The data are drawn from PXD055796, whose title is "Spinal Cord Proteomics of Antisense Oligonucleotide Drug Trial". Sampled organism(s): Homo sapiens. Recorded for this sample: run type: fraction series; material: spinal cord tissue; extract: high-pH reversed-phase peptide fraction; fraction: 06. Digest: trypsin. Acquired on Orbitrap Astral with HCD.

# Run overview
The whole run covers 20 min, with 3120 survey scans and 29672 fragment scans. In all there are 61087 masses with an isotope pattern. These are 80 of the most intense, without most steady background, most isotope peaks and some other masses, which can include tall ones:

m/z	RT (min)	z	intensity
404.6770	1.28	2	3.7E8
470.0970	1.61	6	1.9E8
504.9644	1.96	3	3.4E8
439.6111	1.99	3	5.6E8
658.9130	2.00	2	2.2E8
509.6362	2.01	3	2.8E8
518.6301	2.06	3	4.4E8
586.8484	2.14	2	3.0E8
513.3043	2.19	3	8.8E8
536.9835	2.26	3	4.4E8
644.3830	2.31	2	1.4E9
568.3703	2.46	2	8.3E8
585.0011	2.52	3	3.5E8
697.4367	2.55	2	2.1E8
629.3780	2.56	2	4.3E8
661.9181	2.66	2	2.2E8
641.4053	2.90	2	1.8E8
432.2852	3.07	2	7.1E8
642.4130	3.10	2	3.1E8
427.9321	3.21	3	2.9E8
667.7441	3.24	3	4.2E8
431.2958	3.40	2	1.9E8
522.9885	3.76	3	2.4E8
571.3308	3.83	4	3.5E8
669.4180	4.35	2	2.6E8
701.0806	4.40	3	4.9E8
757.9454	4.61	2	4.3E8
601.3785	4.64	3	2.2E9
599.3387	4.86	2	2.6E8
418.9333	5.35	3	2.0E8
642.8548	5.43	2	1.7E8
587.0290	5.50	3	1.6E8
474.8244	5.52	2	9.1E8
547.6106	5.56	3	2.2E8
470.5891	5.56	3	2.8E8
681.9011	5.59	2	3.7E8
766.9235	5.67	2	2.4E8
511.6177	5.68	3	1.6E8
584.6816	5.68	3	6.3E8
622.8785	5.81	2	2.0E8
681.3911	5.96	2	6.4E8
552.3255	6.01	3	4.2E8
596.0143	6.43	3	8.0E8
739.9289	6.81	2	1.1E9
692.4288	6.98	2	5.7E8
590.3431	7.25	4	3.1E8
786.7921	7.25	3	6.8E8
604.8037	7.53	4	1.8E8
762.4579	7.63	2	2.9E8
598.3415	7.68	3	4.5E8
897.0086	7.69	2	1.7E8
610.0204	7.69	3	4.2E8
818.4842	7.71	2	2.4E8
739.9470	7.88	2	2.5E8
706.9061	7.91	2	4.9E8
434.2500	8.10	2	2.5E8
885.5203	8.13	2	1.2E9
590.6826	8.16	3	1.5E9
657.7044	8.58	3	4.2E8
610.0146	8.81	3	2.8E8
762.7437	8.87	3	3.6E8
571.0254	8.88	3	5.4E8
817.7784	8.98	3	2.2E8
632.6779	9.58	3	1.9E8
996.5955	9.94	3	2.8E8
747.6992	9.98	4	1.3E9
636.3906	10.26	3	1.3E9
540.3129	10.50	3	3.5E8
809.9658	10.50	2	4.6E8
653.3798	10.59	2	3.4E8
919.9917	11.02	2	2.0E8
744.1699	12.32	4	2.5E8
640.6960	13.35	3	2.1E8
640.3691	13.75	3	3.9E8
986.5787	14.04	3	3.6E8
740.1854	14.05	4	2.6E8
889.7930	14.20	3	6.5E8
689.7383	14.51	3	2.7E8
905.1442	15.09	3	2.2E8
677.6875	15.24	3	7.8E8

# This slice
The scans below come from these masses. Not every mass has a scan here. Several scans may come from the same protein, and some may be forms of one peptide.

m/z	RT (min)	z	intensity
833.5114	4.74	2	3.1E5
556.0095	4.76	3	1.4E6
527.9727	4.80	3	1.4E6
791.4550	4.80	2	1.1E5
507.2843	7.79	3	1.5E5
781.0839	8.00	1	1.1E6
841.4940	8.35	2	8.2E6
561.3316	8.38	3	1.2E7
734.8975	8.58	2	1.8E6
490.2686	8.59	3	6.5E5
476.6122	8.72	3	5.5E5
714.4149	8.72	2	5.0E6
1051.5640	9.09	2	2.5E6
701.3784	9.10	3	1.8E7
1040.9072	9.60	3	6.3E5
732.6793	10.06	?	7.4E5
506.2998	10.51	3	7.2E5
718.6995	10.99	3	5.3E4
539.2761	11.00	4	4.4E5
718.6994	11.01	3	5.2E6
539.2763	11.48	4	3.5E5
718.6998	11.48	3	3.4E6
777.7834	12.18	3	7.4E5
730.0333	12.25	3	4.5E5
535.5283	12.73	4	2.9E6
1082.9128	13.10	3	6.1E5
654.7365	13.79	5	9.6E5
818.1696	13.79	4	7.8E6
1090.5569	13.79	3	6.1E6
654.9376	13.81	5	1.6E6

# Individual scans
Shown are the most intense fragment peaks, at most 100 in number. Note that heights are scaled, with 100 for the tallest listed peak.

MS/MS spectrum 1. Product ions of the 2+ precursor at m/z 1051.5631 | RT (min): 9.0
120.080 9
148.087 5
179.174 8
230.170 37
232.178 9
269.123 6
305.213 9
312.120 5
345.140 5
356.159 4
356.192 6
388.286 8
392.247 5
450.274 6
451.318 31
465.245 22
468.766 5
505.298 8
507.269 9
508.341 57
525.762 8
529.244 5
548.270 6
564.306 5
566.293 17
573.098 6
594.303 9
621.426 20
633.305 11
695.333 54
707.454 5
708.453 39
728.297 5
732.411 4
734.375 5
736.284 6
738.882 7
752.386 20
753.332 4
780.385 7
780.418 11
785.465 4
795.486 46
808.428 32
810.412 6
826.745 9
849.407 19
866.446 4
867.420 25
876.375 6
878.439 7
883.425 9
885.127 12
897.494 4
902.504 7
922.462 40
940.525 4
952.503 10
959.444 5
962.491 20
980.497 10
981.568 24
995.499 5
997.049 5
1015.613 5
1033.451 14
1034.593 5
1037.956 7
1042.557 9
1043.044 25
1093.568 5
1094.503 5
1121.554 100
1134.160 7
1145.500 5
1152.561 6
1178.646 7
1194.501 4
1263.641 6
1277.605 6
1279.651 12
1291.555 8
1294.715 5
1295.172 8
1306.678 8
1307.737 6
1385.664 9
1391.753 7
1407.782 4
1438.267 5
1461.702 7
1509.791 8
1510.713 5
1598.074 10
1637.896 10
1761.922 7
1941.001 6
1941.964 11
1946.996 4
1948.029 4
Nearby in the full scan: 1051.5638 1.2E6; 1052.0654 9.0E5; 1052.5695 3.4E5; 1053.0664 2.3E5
Annotation: 305.21 is intact tag | 356.19 is LNQ internal | 451.32 is y1 | 465.25 is b1 | 508.34 is y2 | 566.29 is b2 | 621.43 is y3 | 695.33 is b3 | 708.45 is y4 | 780.42 is a4 | 795.49 is y5 | 808.43 is b4 | 922.46 is b5 | 981.57 is y6 | 1034.59 is y7-H2O | 1042.56 is p-H2O^2+ | 1043.04 is p-NH3^2+ | 1093.57 is a7 | 1121.55 is b7 | 1294.72 is y9 | 1407.78 is y10 | 1637.90 is y12
Candidate: [TMTpro]-C[Carbamidomethyl]TELNQAWSSLGK[TMTpro] [very high, 99%]
From: Spectrin alpha chain, non-erythrocytic 1 (SPTAN1, Q13813)

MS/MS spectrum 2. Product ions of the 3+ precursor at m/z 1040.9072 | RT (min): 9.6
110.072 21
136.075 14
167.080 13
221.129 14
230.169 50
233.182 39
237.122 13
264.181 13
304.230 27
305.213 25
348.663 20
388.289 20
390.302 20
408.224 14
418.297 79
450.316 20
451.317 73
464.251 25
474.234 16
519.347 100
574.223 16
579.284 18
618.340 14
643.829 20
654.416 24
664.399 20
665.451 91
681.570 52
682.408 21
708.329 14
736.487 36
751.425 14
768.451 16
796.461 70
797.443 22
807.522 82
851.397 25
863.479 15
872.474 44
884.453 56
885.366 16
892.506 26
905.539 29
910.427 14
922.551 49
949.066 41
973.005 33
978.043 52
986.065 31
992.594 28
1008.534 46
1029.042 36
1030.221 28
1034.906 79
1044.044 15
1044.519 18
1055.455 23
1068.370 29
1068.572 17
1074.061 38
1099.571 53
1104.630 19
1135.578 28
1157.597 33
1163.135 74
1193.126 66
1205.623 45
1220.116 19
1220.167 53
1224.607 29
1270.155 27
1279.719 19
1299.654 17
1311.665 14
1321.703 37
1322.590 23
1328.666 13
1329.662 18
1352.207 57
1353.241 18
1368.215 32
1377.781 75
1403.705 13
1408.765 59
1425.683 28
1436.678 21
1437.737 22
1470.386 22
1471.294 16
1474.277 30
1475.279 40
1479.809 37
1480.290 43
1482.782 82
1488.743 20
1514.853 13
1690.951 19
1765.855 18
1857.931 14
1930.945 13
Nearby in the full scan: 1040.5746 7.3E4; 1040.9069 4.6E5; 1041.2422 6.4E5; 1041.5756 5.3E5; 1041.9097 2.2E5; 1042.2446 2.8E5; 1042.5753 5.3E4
Annotation: 136.08 is immonium Y | 305.21 is intact tag | 390.30 is a1 | 418.30 is b1 | 451.32 is y1 | 519.35 is b2 | 654.42 is a3 | 664.40 is b3-H2O | 665.45 is y3 | 682.41 is b3 | 736.49 is y4 | 796.46 is b4 | 807.52 is y5 | 863.48 is b10-H2O^2+ | 872.47 is b10^2+ | 905.54 is y11^2+ | 922.55 is y6 | 949.07 is y12^2+ | 1008.53 is b6 | 1034.91 is p-H2O^3+ | 1157.60 is b15^2+ | 1163.14 is y16^2+ | 1193.13 is b16^2+ | 1220.12 is b17-NH3^2+ | 1220.17 is y17^2+ | 1224.61 is b8 | 1270.16 is b18-H2O^2+ | 1352.21 is y19^2+ | 1377.78 is y10
Candidate: [TMTpro]-LTYNPDESSK[TMTpro]PNMIDAATLK[TMTpro] [very high, 99%]
From: Fibrinogen gamma chain (FGG, P02679)

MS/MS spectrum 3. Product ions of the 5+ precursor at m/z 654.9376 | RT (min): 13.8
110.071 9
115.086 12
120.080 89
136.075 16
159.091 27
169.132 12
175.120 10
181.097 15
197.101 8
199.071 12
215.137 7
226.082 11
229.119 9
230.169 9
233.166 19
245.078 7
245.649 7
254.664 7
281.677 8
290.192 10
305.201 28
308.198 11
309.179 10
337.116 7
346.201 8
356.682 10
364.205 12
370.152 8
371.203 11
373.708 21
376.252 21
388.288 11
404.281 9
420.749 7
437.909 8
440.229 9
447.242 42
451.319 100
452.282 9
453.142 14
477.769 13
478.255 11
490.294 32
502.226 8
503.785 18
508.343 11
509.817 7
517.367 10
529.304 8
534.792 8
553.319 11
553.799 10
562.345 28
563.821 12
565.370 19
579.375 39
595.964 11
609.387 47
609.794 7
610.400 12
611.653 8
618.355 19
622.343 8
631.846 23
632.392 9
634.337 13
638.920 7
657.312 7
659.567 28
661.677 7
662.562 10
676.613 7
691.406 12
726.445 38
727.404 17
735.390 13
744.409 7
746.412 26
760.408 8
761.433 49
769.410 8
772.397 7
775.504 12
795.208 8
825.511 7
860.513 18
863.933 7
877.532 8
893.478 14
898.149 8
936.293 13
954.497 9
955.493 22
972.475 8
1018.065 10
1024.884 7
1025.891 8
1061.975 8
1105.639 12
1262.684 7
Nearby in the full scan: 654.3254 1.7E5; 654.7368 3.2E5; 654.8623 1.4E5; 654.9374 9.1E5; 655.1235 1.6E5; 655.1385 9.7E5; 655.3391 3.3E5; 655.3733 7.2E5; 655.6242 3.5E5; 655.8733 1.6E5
Annotation: 120.08 is immonium F | 136.08 is immonium Y | 159.09 is immonium W | 281.68 is y2-NH3^2+ | 290.19 is y2^2+ | 376.25 is b1 | 451.32 is y1 | 453.14 is YC[Carbamidomethyl]E internal | 490.29 is b2 | 562.35 is y2-NH3 | 579.38 is y2 | 618.36 is b3 | 726.45 is y3 | 746.41 is b4 | 825.51 is y4 | 893.48 is b5 | 1105.64 is b7
Candidate: [TMTpro]-ANQQFLVYC[Carbamidomethyl]EIDGSGNGWTVFQK[TMTpro] with an M+1 precursor [high, 90%]
From: Fibrinogen gamma chain (FGG, P02679)

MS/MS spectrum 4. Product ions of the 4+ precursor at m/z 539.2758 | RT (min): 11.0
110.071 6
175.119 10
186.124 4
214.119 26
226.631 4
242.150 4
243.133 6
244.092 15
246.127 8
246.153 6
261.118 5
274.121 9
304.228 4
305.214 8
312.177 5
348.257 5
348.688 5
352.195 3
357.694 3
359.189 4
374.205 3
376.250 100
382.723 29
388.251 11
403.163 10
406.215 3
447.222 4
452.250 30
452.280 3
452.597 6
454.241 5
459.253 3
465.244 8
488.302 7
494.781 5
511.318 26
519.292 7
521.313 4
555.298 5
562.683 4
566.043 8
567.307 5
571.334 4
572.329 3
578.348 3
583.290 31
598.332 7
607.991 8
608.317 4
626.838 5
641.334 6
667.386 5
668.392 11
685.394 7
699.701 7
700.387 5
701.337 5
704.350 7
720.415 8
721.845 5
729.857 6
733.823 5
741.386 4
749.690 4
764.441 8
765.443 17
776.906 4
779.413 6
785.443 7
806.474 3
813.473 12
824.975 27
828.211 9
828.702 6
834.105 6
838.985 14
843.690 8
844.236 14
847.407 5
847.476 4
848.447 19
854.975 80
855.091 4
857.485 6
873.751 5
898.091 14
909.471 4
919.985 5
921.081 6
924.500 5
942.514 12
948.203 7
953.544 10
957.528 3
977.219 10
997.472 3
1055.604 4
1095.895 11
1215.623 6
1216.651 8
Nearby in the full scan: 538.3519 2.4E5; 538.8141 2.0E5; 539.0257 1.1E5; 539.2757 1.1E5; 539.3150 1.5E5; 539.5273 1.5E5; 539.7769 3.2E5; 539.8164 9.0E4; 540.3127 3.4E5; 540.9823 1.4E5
Annotation: 110.07 is immonium H | 175.12 is y1 | 305.21 is intact tag | 312.18 is y2 | 452.25 is b1 | 519.29 is y8-H2O^2+ | 555.30 is a2 | 572.33 is y4 | 583.29 is b2 | 608.32 is y9^2+ | 700.39 is y5 | 729.86 is y11^2+ | 813.47 is y6 | 924.50 is y7-H2O | 942.51 is y7 | 1055.60 is y8 | 1215.62 is y9
Candidate: [TMTpro]-M[Oxidation]MLDQC[Carbamidomethyl]LELQLFHR [very high, 98%]
From: Spectrin alpha chain, non-erythrocytic 1 (SPTAN1, Q13813)

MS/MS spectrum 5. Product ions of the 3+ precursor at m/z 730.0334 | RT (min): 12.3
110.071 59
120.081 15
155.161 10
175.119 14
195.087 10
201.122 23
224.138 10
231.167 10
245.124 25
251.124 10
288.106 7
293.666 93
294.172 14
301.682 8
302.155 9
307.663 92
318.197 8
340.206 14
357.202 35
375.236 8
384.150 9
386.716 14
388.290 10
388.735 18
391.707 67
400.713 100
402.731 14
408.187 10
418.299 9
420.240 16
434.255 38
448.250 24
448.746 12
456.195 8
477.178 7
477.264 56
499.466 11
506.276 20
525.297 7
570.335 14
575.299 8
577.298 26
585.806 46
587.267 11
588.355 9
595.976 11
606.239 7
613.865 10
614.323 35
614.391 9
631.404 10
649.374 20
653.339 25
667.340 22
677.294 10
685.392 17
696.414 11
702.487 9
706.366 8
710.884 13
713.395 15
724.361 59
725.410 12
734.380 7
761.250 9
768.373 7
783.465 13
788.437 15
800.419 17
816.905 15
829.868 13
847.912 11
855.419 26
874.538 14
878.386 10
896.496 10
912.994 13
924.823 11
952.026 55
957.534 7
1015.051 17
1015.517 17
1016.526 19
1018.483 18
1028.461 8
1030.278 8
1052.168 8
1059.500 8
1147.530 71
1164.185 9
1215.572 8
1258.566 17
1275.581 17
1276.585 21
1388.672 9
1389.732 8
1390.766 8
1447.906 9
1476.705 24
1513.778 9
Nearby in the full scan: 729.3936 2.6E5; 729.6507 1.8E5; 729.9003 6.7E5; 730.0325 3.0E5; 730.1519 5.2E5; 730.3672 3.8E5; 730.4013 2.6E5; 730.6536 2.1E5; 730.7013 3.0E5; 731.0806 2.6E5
Annotation: 110.07 is immonium H | 120.08 is immonium F | 175.12 is y1 | 195.09 is GH internal | 201.12 is SL internal | 245.12 is y2-NH3 | 307.66 is b3^2+ | 357.20 is b4^2+ | 375.24 is y3 | 391.71 is b5-H2O^2+ | 400.71 is b5^2+ | 420.24 is b1 | 448.25 is b6-H2O^2+ | 477.26 is b2 | 506.28 is y4 | 577.30 is b8-NH3^2+ | 585.81 is b8^2+ | 614.32 is b3 | 653.34 is y5 | 667.34 is b9^2+ | 685.39 is a4 | 706.37 is y6-H2O | 713.40 is b4 | 724.36 is p-NH3^3+ | 768.37 is b11^2+ | 800.42 is b5 | 847.91 is y14-NH3^2+ | 855.42 is y7 | 1018.48 is y8 | 1147.53 is y9 | 1258.57 is y10-NH3 | 1275.58 is y10 | 1276.59 is y10 isotope | 1388.67 is y11
Candidate: [TMTpro]-DGHVSLQEYMAFMISR [very high, 99%]
From: Spectrin alpha chain, non-erythrocytic 1 (SPTAN1, Q13813)

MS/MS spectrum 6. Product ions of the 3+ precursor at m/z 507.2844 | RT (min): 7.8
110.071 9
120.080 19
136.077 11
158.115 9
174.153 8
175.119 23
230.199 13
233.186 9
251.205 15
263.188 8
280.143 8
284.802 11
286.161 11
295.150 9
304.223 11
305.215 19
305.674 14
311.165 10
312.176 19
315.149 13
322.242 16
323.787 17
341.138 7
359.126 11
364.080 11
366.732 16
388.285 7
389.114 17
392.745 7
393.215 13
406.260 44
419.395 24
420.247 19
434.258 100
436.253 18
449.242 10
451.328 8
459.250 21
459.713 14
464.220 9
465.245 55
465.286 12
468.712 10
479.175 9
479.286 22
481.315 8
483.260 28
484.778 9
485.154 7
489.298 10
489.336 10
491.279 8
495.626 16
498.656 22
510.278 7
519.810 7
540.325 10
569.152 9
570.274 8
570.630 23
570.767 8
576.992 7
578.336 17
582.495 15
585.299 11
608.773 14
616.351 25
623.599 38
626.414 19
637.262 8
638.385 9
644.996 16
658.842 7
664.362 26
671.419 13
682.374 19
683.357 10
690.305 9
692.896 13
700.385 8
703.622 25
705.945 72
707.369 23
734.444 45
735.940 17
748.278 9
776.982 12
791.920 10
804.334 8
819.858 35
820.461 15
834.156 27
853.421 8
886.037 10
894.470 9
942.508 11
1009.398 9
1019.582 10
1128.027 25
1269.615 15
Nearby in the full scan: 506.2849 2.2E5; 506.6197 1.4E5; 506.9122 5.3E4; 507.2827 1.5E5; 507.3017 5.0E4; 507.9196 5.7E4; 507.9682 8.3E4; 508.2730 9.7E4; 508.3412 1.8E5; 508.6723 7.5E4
Relative to scan 4, this peptide measures about 634.24 Da lighter. Shared peaks include scan 4's y1, y2, y5 and y7.
Annotation: 110.07 is immonium H | 120.08 is immonium F | 175.12 is y1 | 295.15 is y2-NH3 | 305.22 is intact tag | 312.18 is y2 | 459.25 is y3 | 465.25 is b1 | 578.34 is b2 | 664.36 is b8-H2O^2+ | 683.36 is y5-NH3 | 700.39 is y5 | 707.37 is b3 | 820.46 is b4 | 942.51 is y7
Candidate: [TMTpro]-C[Carbamidomethyl]LELQLFHR [very high, 99%]
From: Spectrin alpha chain, non-erythrocytic 1 (SPTAN1, Q13813)

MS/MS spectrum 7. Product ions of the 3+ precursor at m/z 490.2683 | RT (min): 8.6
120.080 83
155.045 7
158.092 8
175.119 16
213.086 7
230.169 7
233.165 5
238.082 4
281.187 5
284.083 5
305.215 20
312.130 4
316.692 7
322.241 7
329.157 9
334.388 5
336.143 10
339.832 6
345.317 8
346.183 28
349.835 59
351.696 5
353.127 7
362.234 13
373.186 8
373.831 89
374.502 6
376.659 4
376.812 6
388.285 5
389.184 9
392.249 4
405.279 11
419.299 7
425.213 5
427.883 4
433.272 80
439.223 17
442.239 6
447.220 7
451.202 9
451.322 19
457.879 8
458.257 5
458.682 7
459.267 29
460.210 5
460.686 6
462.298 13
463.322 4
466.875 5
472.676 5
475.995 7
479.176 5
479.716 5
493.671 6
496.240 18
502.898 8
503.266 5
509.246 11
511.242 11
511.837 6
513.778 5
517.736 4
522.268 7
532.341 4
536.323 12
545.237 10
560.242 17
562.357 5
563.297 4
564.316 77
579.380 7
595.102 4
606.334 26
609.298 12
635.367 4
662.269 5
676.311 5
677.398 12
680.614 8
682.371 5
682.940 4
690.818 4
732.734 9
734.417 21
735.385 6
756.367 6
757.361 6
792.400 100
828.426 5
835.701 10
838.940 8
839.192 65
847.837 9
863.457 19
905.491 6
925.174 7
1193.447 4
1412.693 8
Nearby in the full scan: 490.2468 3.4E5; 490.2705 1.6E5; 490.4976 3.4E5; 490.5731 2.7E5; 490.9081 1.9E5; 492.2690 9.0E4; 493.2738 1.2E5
Annotation: 120.08 is immonium F | 158.09 is y1-NH3 | 175.12 is y1 | 305.22 is intact tag | 329.16 is y3-NH3 | 346.18 is y3 | 405.28 is a1 | 433.27 is b1 | 442.24 is y4-NH3 | 447.22 is IGEF internal | 459.27 is y4 | 536.32 is a2 | 564.32 is b2 | 606.33 is y5 | 677.40 is b3 | 734.42 is b4 | 735.39 is y6 | 792.40 is y7 | 863.46 is b5 | 905.49 is y8
Candidate: [TMTpro]-QMIGEFLGNR [very high, 99%]
From: IQ motif and SEC7 domain-containing protein 1 (IQSEC1, Q6DN90) (or a close relative)

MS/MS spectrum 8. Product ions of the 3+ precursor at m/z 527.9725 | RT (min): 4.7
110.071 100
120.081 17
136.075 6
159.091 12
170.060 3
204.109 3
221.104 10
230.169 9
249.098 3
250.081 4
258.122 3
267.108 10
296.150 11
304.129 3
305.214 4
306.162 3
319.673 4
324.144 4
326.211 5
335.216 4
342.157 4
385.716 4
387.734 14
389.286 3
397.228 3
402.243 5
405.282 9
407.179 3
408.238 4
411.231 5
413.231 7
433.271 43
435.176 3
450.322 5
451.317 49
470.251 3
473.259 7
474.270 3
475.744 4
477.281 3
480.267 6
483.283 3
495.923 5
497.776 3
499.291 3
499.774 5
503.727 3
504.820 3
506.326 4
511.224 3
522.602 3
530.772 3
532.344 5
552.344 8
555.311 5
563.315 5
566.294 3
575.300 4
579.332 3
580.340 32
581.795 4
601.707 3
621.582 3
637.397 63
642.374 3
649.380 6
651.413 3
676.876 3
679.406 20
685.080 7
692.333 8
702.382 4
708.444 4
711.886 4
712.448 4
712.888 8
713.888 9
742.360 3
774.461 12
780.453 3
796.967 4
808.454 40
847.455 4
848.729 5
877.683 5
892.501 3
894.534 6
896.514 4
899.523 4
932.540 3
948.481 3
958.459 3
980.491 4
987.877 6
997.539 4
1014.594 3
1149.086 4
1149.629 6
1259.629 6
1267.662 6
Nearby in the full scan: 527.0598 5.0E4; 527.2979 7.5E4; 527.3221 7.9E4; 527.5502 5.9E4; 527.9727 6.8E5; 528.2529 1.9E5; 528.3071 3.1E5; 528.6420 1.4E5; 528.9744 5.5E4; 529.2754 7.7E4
Annotation: 110.07 is immonium H | 120.08 is immonium F | 159.09 is immonium W | 249.10 is EH-H2O internal | 267.11 is EH internal | 296.15 is HW-CO internal | 305.21 is intact tag | 324.14 is HW internal | 387.73 is y3^2+ | 405.28 is a1 | 433.27 is b1 | 451.32 is y1 | 473.26 is b5^2+ | 552.34 is a2 | 563.32 is b2-NH3 | 566.29 is b6^2+ | 580.34 is b2 | 637.40 is y2 | 651.41 is a3 | 679.41 is b3 | 774.46 is y3 | 780.45 is a4 | 808.45 is b4 | 1149.63 is y6
Candidate: [TMTpro]-QFVEHWK[TMTpro] [very high, 98%]
From: Spectrin alpha chain, non-erythrocytic 1 (SPTAN1, Q13813)

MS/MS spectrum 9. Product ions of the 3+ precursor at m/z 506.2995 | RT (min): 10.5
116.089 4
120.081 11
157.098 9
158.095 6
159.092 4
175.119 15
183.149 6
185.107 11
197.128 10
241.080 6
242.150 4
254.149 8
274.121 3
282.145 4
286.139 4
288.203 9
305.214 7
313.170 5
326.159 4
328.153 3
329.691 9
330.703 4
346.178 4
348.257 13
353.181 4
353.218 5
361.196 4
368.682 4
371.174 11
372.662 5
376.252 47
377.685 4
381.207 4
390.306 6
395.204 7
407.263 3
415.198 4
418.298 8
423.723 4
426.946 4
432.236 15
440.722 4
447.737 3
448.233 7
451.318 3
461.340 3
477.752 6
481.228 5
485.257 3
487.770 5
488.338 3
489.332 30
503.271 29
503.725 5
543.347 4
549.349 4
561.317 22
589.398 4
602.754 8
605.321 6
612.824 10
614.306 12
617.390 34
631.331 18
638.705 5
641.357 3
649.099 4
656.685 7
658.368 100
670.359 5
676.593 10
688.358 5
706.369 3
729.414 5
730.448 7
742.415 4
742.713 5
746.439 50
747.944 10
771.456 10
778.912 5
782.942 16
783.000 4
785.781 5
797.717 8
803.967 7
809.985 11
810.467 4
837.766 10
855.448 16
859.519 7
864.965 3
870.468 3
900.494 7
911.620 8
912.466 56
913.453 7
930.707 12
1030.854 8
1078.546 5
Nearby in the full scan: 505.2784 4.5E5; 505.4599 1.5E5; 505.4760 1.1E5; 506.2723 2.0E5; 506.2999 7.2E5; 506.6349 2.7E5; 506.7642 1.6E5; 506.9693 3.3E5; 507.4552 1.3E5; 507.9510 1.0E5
Annotation: 158.10 is y1-NH3 | 175.12 is y1 | 288.20 is y2 | 305.21 is intact tag | 329.69 is y5^2+ | 348.26 is a1 | 371.17 is PLC[Carbamidomethyl] internal | 376.25 is b1 | 448.23 is y3 | 461.34 is a2 | 489.33 is b2 | 561.32 is y4 | 589.40 is a3 | 617.39 is b3 | 658.37 is y5 | 729.41 is b4-NH3 | 746.44 is b4 | 771.46 is y6 | 859.52 is b5 | 900.49 is y7
Candidate: [TMTpro]-ALQELPLC[Carbamidomethyl]LR [very high, 99%]
From: Cell death regulator Aven (AVEN, Q9NQS1)

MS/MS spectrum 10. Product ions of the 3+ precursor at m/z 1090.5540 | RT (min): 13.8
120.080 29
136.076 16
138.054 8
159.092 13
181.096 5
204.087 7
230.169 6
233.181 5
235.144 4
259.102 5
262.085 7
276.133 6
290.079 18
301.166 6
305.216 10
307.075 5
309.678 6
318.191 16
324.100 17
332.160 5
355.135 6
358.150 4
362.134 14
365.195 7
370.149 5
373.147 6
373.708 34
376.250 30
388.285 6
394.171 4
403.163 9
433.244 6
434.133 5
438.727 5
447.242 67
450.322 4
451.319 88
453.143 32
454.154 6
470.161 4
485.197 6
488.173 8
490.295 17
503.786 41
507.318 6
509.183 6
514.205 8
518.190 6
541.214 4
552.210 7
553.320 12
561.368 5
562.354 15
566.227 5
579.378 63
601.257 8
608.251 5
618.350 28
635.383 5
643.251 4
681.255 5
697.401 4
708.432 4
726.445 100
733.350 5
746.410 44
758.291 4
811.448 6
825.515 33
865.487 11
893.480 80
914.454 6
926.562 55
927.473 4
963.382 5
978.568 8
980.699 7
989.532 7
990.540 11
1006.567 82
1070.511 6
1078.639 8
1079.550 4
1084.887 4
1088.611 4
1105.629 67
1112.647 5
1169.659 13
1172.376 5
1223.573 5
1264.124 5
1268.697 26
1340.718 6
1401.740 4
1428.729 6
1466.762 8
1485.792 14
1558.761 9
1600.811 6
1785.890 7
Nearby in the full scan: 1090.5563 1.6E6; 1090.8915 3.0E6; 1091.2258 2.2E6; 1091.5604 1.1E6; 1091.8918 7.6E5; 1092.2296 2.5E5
Annotation: 120.08 is immonium F | 136.08 is immonium Y | 159.09 is immonium W | 259.10 is SGN internal | 262.09 is C[Carbamidomethyl]E-CO internal | 276.13 is QF internal | 290.08 is C[Carbamidomethyl]E internal | 305.22 is intact tag | 324.10 is YC[Carbamidomethyl] internal | 358.15 is NGW internal | 376.25 is b1 | 403.16 is C[Carbamidomethyl]EI internal | 451.32 is y1 | 453.14 is YC[Carbamidomethyl]E internal | 490.30 is b2 | 518.19 is C[Carbamidomethyl]EID internal | 552.21 is VYC[Carbamidomethyl]E internal | 561.37 is y2-H2O | 562.35 is y2-NH3 | 566.23 is YC[Carbamidomethyl]EI internal | 579.38 is y2 | 618.35 is b3 | 708.43 is y3-H2O | 726.45 is y3 | 746.41 is b4 | 825.52 is y4 | 865.49 is a5 | 893.48 is b5 | 926.56 is y5 | 978.57 is a6 | 989.53 is b6-NH3 | 1006.57 is b6 | 1084.89 is p-NH3^3+ | 1088.61 is b7-NH3 | 1105.63 is b7 | 1112.65 is y6 | 1169.66 is y7 | 1268.70 is b8 | 1340.72 is y9 | 1428.73 is b9 | 1466.76 is y11-H2O | 1785.89 is b12
Candidate: [TMTpro]-ANQQFLVYC[Carbamidomethyl]EIDGSGNGWTVFQK[TMTpro] [very high, 99%]
From: Fibrinogen gamma chain (FGG, P02679)

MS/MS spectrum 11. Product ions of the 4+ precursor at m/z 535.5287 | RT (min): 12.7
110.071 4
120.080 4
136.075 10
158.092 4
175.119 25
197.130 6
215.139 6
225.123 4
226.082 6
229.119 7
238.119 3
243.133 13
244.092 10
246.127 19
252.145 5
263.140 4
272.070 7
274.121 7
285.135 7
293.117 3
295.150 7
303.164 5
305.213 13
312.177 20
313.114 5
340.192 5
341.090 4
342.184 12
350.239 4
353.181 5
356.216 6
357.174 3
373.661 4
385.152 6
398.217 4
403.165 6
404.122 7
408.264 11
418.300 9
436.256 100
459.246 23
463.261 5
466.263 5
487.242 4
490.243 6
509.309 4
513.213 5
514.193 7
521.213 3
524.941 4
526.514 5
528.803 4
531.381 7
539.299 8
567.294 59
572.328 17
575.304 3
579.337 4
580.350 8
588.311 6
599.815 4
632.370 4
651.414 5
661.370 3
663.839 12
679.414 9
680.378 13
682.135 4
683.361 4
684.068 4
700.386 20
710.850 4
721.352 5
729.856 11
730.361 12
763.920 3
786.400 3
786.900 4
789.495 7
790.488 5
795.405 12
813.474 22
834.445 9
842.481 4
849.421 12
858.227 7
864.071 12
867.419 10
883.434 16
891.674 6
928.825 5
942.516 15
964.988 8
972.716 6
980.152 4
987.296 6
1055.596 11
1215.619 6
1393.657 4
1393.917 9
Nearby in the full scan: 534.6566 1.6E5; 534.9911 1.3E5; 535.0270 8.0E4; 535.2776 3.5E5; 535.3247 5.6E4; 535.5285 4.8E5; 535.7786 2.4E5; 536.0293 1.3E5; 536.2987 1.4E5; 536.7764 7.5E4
Annotation: 110.07 is immonium H | 120.08 is immonium F | 158.09 is y1-NH3 | 175.12 is y1 | 215.14 is LE-CO internal | 225.12 is LE-H2O internal | 229.12 is LD internal | 243.13 is LE internal | 244.09 is DQ internal | 246.13 is C[Carbamidomethyl]L-CO internal | 274.12 is C[Carbamidomethyl]L internal | 285.14 is FH internal | 295.15 is y2-NH3 | 305.21 is intact tag | 312.18 is y2 | 342.18 is y5-NH3^2+ | 356.22 is LEL internal | 357.17 is LDQ internal | 385.15 is C[Carbamidomethyl]LE-H2O internal | 398.22 is LFH internal | 403.17 is C[Carbamidomethyl]LE internal | 404.12 is DQC[Carbamidomethyl] internal | 436.26 is b1 | 459.25 is y3 | 539.30 is a2 | 567.29 is b2 | 572.33 is y4 | 663.84 is y10-NH3^2+ | 680.38 is b3 | 683.36 is y5-NH3 | 700.39 is y5 | 721.35 is y11-NH3^2+ | 729.86 is y11^2+ | 730.36 is y11^2+ isotope | 786.40 is y12^2+ | 786.90 is y12^2+ isotope | 795.41 is b4 | 813.47 is y6 | 942.52 is y7 | 1055.60 is y8 | 1215.62 is y9
Candidate: [TMTpro]-MMLDQC[Carbamidomethyl]LELQLFHR with an M+1 precursor [very high, 99%]
From: Spectrin alpha chain, non-erythrocytic 1 (SPTAN1, Q13813)

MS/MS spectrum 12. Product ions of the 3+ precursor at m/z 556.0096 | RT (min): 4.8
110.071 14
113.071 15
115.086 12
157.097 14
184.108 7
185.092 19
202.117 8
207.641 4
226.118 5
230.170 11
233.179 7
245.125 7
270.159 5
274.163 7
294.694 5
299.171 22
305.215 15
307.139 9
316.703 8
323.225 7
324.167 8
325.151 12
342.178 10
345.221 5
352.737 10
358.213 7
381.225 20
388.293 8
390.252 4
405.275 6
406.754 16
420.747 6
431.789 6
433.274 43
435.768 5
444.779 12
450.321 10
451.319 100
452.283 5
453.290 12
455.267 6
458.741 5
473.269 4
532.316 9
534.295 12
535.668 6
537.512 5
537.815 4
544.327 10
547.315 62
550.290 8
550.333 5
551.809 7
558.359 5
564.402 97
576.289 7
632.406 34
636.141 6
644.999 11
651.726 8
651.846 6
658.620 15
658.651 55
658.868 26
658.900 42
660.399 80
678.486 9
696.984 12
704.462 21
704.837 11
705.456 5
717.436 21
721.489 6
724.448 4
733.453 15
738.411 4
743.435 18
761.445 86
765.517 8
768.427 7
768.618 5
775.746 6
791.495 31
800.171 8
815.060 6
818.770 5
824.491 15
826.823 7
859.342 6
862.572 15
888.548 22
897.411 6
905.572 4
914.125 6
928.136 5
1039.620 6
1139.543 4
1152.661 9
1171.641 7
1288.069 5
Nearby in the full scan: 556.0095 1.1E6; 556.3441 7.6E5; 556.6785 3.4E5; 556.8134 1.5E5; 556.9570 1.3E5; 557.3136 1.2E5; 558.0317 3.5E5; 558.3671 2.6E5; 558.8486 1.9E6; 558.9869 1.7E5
Annotation: 157.10 is PS-CO internal | 185.09 is PS internal | 245.13 is SR[Deamidated] internal | 305.22 is intact tag | 324.17 is PSR[Deamidated]-H2O internal | 342.18 is PSR[Deamidated] internal | 352.74 is y3-NH3^2+ | 405.28 is a1 | 433.27 is b1 | 444.78 is y5-NH3^2+ | 451.32 is y1 | 453.29 is y5^2+ | 473.27 is b2-NH3 | 547.32 is b3 | 550.33 is p-NH3^3+ | 551.81 is b8^2+ | 564.40 is y2 | 632.41 is a4 | 660.40 is b4 | 704.46 is y3-NH3 | 721.49 is y3 | 733.45 is a5 | 743.44 is b5-H2O | 761.45 is b5 | 791.50 is y4-NH3 | 888.55 is y5-NH3 | 905.57 is y5
Candidate: [TMTpro]-QGGLTPSR[Deamidated]LK[TMTpro] [high, 90%]
From: Neuron navigator 1 (NAV1, Q8NEY1)

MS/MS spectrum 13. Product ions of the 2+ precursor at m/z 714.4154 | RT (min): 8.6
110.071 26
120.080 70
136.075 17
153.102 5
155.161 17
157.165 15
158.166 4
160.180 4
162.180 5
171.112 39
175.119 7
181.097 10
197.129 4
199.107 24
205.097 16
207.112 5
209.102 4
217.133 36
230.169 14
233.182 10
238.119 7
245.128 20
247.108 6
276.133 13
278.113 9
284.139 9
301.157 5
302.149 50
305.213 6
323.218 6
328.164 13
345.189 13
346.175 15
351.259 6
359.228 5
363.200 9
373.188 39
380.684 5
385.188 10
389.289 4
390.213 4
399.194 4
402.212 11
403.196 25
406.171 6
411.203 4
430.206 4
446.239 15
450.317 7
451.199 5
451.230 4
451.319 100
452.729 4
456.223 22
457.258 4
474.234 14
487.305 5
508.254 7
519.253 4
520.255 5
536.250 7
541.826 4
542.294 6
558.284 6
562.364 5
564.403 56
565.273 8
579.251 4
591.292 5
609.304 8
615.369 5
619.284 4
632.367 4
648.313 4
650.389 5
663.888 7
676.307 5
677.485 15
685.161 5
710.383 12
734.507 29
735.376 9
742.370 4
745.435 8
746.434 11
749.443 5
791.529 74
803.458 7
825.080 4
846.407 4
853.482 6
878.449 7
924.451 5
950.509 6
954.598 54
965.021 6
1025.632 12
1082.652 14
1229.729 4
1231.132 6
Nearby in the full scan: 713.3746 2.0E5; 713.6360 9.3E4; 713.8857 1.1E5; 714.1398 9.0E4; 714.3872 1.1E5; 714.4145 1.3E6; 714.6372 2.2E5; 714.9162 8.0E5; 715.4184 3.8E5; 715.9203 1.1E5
Annotation: 120.08 is immonium F | 136.08 is immonium Y | 171.11 is a2 | 181.10 is b2-H2O | 199.11 is b2 | 205.10 is FG internal | 217.13 is PF-CO internal | 245.13 is PF internal | 276.13 is FGA internal | 278.11 is YGG internal | 302.15 is PFG internal | 305.21 is intact tag | 328.16 is b3-H2O | 346.18 is b3 | 373.19 is PFGA internal | 385.19 is b4-H2O | 403.20 is b4 | 446.24 is a5 | 451.32 is y1 | 456.22 is b5-H2O | 474.23 is b5 | 536.25 is PFGAY internal | 541.83 is y8^2+ | 564.40 is y2 | 615.37 is y9^2+ | 619.28 is b6-H2O | 663.89 is y10^2+ | 676.31 is b7-H2O | 677.49 is y3 | 734.51 is y4 | 791.53 is y5 | 846.41 is b9-H2O | 954.60 is y6 | 1025.63 is y7 | 1082.65 is y8 | 1229.73 is y9
Candidate: TPFGAYGGLLK[TMTpro] [very high, 99%]
From: 3-ketoacyl-CoA thiolase, mitochondrial (ACAA2, P42765)

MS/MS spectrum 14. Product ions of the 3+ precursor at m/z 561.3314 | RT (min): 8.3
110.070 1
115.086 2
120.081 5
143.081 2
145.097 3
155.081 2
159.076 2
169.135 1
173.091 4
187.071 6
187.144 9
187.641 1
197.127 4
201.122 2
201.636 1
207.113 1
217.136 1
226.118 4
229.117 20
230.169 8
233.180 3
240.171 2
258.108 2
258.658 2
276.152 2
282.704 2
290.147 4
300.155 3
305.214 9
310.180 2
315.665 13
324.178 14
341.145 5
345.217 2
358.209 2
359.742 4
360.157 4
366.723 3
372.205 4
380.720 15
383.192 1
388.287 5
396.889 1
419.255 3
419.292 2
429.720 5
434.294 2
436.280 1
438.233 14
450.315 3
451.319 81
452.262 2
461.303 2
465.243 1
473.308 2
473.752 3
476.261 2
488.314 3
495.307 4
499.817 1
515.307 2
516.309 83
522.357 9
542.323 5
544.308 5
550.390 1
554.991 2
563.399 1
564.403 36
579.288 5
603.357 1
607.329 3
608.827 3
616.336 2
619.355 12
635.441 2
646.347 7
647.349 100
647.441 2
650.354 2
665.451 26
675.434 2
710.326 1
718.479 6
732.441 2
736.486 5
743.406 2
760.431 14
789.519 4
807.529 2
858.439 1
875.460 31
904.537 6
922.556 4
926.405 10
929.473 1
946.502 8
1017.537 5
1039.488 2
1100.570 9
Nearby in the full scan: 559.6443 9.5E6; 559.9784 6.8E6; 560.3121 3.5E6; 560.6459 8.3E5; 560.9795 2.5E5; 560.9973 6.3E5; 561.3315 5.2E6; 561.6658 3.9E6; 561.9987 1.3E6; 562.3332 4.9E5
Against scan 2, this peptide measures about 1438.73 Da lighter. Recurring here: scan 2's y1, y3, y4, y5 and y6.
Annotation: 115.09 is AA-CO internal | 143.08 is AA internal | 145.10 is AT-CO internal | 155.08 is AT-H2O internal | 159.08 is DA-CO internal | 173.09 is AT internal | 187.07 is DA internal | 201.12 is ID-CO internal | 229.12 is ID internal | 258.11 is DAA internal | 282.70 is y2^2+ | 300.16 is IDA internal | 305.21 is intact tag | 359.74 is y4-H2O^2+ | 360.16 is MID internal | 434.29 is y1-NH3 | 451.32 is y1 | 488.31 is a2 | 516.31 is b2 | 564.40 is y2 | 619.36 is a3 | 647.35 is b3 | 647.44 is y3-H2O | 665.45 is y3 | 718.48 is y4-H2O | 732.44 is a4 | 736.49 is y4 | 743.41 is b4-NH3 | 760.43 is b4 | 789.52 is y5-H2O | 807.53 is y5 | 858.44 is b5-NH3 | 875.46 is b5 | 904.54 is y6-H2O | 922.56 is y6 | 929.47 is b6-NH3 | 946.50 is b6 | 1017.54 is b7 | 1100.57 is b8-H2O
Candidate: [TMTpro]-PNMIDAATLK[TMTpro] [very high, 99%]
From: Fibrinogen gamma chain (FGG, P02679)

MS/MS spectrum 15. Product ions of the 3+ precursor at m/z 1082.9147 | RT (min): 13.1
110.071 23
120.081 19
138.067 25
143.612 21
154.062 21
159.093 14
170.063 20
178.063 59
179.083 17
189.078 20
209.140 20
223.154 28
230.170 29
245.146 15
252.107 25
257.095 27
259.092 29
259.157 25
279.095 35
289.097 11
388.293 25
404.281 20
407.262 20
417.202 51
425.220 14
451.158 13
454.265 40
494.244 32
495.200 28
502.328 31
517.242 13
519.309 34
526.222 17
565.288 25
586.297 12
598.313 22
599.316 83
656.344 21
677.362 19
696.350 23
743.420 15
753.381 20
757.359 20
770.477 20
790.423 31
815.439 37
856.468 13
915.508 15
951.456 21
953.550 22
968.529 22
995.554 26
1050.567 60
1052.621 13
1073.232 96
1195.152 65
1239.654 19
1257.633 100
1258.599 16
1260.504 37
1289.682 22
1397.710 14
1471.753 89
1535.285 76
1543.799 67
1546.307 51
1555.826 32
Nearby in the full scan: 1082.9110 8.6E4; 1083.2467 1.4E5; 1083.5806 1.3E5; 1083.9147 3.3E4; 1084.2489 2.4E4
Annotation: 599.32 is b2 | 656.34 is b3 | 743.42 is y3 | 856.47 is b5 | 995.55 is y12^2+ | 1050.57 is y13-H2O^2+ | 1195.15 is b16^2+ | 1239.65 is y16^2+ | 1257.63 is b8 | 1397.71 is y19-NH3^2+
Candidate: [TMTpro]-MYGISLC[Carbamidomethyl]QAILDETK[TMTpro]GDYEK[TMTpro] [high, 90%]
From: Annexin A1 (ANXA1, P04083)

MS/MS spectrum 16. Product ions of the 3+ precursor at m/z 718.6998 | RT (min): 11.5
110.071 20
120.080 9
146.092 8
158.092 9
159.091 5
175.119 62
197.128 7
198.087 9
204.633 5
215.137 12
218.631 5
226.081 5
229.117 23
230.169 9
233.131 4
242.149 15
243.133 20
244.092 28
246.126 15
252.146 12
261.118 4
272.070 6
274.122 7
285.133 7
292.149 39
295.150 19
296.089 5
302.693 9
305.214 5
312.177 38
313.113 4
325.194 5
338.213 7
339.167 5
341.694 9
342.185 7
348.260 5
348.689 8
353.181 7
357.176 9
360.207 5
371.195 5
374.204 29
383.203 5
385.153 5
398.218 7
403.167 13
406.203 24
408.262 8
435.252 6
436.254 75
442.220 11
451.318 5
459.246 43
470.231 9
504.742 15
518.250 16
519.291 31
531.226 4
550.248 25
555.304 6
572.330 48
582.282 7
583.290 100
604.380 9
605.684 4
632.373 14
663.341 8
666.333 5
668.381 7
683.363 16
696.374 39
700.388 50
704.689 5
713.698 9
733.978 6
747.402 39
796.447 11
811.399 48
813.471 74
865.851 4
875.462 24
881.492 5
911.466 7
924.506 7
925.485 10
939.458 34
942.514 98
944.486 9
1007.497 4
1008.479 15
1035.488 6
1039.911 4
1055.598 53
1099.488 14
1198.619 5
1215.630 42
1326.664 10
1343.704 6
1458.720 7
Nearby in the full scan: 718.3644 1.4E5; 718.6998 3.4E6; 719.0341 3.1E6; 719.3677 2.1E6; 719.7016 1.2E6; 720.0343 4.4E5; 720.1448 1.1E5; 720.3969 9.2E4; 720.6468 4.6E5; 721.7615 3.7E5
Same neutral mass as scan 4, at another charge. A modification may sit on another residue here, which would move the fragments between the two sites. Recurring here: scan 4's y1, y2, y4, y5, y6, y7, y8 and y9.
Annotation: 110.07 is immonium H | 120.08 is immonium F | 158.09 is y1-NH3 | 175.12 is y1 | 215.14 is LE-CO internal | 229.12 is LD internal | 242.15 is LQ internal | 243.13 is LE internal | 244.09 is DQ internal | 246.13 is C[Carbamidomethyl]L-CO internal | 274.12 is C[Carbamidomethyl]L internal | 285.13 is FH internal | 295.15 is y2-NH3 | 305.21 is intact tag | 312.18 is y2 | 342.19 is y5-NH3^2+ | 353.18 is ELQ-H2O internal | 357.18 is LDQ internal | 371.20 is ELQ internal | 385.15 is C[Carbamidomethyl]LE-H2O internal | 398.22 is LFH internal | 403.17 is C[Carbamidomethyl]LE internal | 408.26 is a1 | 436.25 is b1 | 442.22 is y3-NH3 | 459.25 is y3 | 519.29 is b2-CH4SO | 531.23 is QC[Carbamidomethyl]LE internal | 572.33 is y4 | 583.29 is b2 | 632.37 is b3-CH4SO | 663.34 is y10-H2O^2+ | 668.38 is a3 | 683.36 is y5-NH3 | 696.37 is b3 | 700.39 is y5 | 747.40 is b4-CH4SO | 796.45 is y6-NH3 | 811.40 is b4 | 813.47 is y6 | 875.46 is b5-CH4SO | 911.47 is a5 | 924.51 is y7-H2O | 925.49 is y7-NH3 | 939.46 is b5 | 942.51 is y7 | 1035.49 is b6-CH4SO | 1055.60 is y8 | 1099.49 is b6 | 1215.63 is y9 | 1326.66 is y10-NH3 | 1458.72 is y11
Candidate: [TMTpro]-MM[Oxidation]LDQC[Carbamidomethyl]LELQLFHR [very high, 98%]
From: Spectrin alpha chain, non-erythrocytic 1 (SPTAN1, Q13813)

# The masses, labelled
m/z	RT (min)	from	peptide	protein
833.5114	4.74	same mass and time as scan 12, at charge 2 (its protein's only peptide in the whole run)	[TMTpro]-QGGLTPSR[Deamidated]LK[TMTpro]	NAV1 (rests on one peptide)
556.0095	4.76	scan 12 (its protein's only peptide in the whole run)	[TMTpro]-QGGLTPSR[Deamidated]LK[TMTpro]	NAV1 (rests on one peptide)
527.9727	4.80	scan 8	[TMTpro]-QFVEHWK[TMTpro]	SPTAN1
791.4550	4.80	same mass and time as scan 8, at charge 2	[TMTpro]-QFVEHWK[TMTpro]	SPTAN1
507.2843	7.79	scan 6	[TMTpro]-C[Carbamidomethyl]LELQLFHR	SPTAN1
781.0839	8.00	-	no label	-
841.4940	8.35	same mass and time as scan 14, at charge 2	[TMTpro]-PNMIDAATLK[TMTpro]	FGG
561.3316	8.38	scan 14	[TMTpro]-PNMIDAATLK[TMTpro]	FGG
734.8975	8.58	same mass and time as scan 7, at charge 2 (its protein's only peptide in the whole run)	[TMTpro]-QMIGEFLGNR	IQSEC1 (or a close relative) (rests on one peptide)
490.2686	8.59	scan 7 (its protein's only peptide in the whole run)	[TMTpro]-QMIGEFLGNR	IQSEC1 (or a close relative) (rests on one peptide)
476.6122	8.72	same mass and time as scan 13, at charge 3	TPFGAYGGLLK[TMTpro]	ACAA2
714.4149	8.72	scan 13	TPFGAYGGLLK[TMTpro]	ACAA2
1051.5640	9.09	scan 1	[TMTpro]-C[Carbamidomethyl]TELNQAWSSLGK[TMTpro]	SPTAN1
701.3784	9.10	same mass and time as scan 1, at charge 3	[TMTpro]-C[Carbamidomethyl]TELNQAWSSLGK[TMTpro]	SPTAN1
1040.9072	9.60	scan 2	[TMTpro]-LTYNPDESSK[TMTpro]PNMIDAATLK[TMTpro]	FGG
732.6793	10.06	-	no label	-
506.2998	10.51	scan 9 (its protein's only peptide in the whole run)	[TMTpro]-ALQELPLC[Carbamidomethyl]LR	AVEN (rests on one peptide)
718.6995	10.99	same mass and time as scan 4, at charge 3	[TMTpro]-M[Oxidation]MLDQC[Carbamidomethyl]LELQLFHR	SPTAN1
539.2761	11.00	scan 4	[TMTpro]-M[Oxidation]MLDQC[Carbamidomethyl]LELQLFHR	SPTAN1
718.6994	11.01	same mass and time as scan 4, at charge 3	[TMTpro]-M[Oxidation]MLDQC[Carbamidomethyl]LELQLFHR	SPTAN1
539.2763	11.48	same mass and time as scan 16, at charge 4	[TMTpro]-MM[Oxidation]LDQC[Carbamidomethyl]LELQLFHR	SPTAN1
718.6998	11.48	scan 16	[TMTpro]-MM[Oxidation]LDQC[Carbamidomethyl]LELQLFHR	SPTAN1
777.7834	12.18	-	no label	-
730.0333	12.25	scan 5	[TMTpro]-DGHVSLQEYMAFMISR	SPTAN1
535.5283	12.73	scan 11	[TMTpro]-MMLDQC[Carbamidomethyl]LELQLFHR with an M+1 precursor	SPTAN1
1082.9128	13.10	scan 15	[TMTpro]-MYGISLC[Carbamidomethyl]QAILDETK[TMTpro]GDYEK[TMTpro]	ANXA1
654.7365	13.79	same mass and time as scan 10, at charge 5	[TMTpro]-ANQQFLVYC[Carbamidomethyl]EIDGSGNGWTVFQK[TMTpro]	FGG
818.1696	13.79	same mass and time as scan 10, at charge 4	[TMTpro]-ANQQFLVYC[Carbamidomethyl]EIDGSGNGWTVFQK[TMTpro]	FGG
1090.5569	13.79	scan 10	[TMTpro]-ANQQFLVYC[Carbamidomethyl]EIDGSGNGWTVFQK[TMTpro]	FGG
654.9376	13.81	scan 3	[TMTpro]-ANQQFLVYC[Carbamidomethyl]EIDGSGNGWTVFQK[TMTpro] with an M+1 precursor	FGG

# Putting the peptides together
- Scans 1, 4, 5, 6, 8, 11 and 16: 5 peptides of Spectrin alpha chain, non-erythrocytic 1 (SPTAN1, Q13813). These scans cover residues 1314-1326, 1439-1452, 1847-1853 and 2383-2398 of its 2472 residues.
- Scans 2, 3, 10 and 14: 3 peptides of Fibrinogen gamma chain (FGG, P02679). These scans cover residues 92-111 and 200-222 of its 453 residues.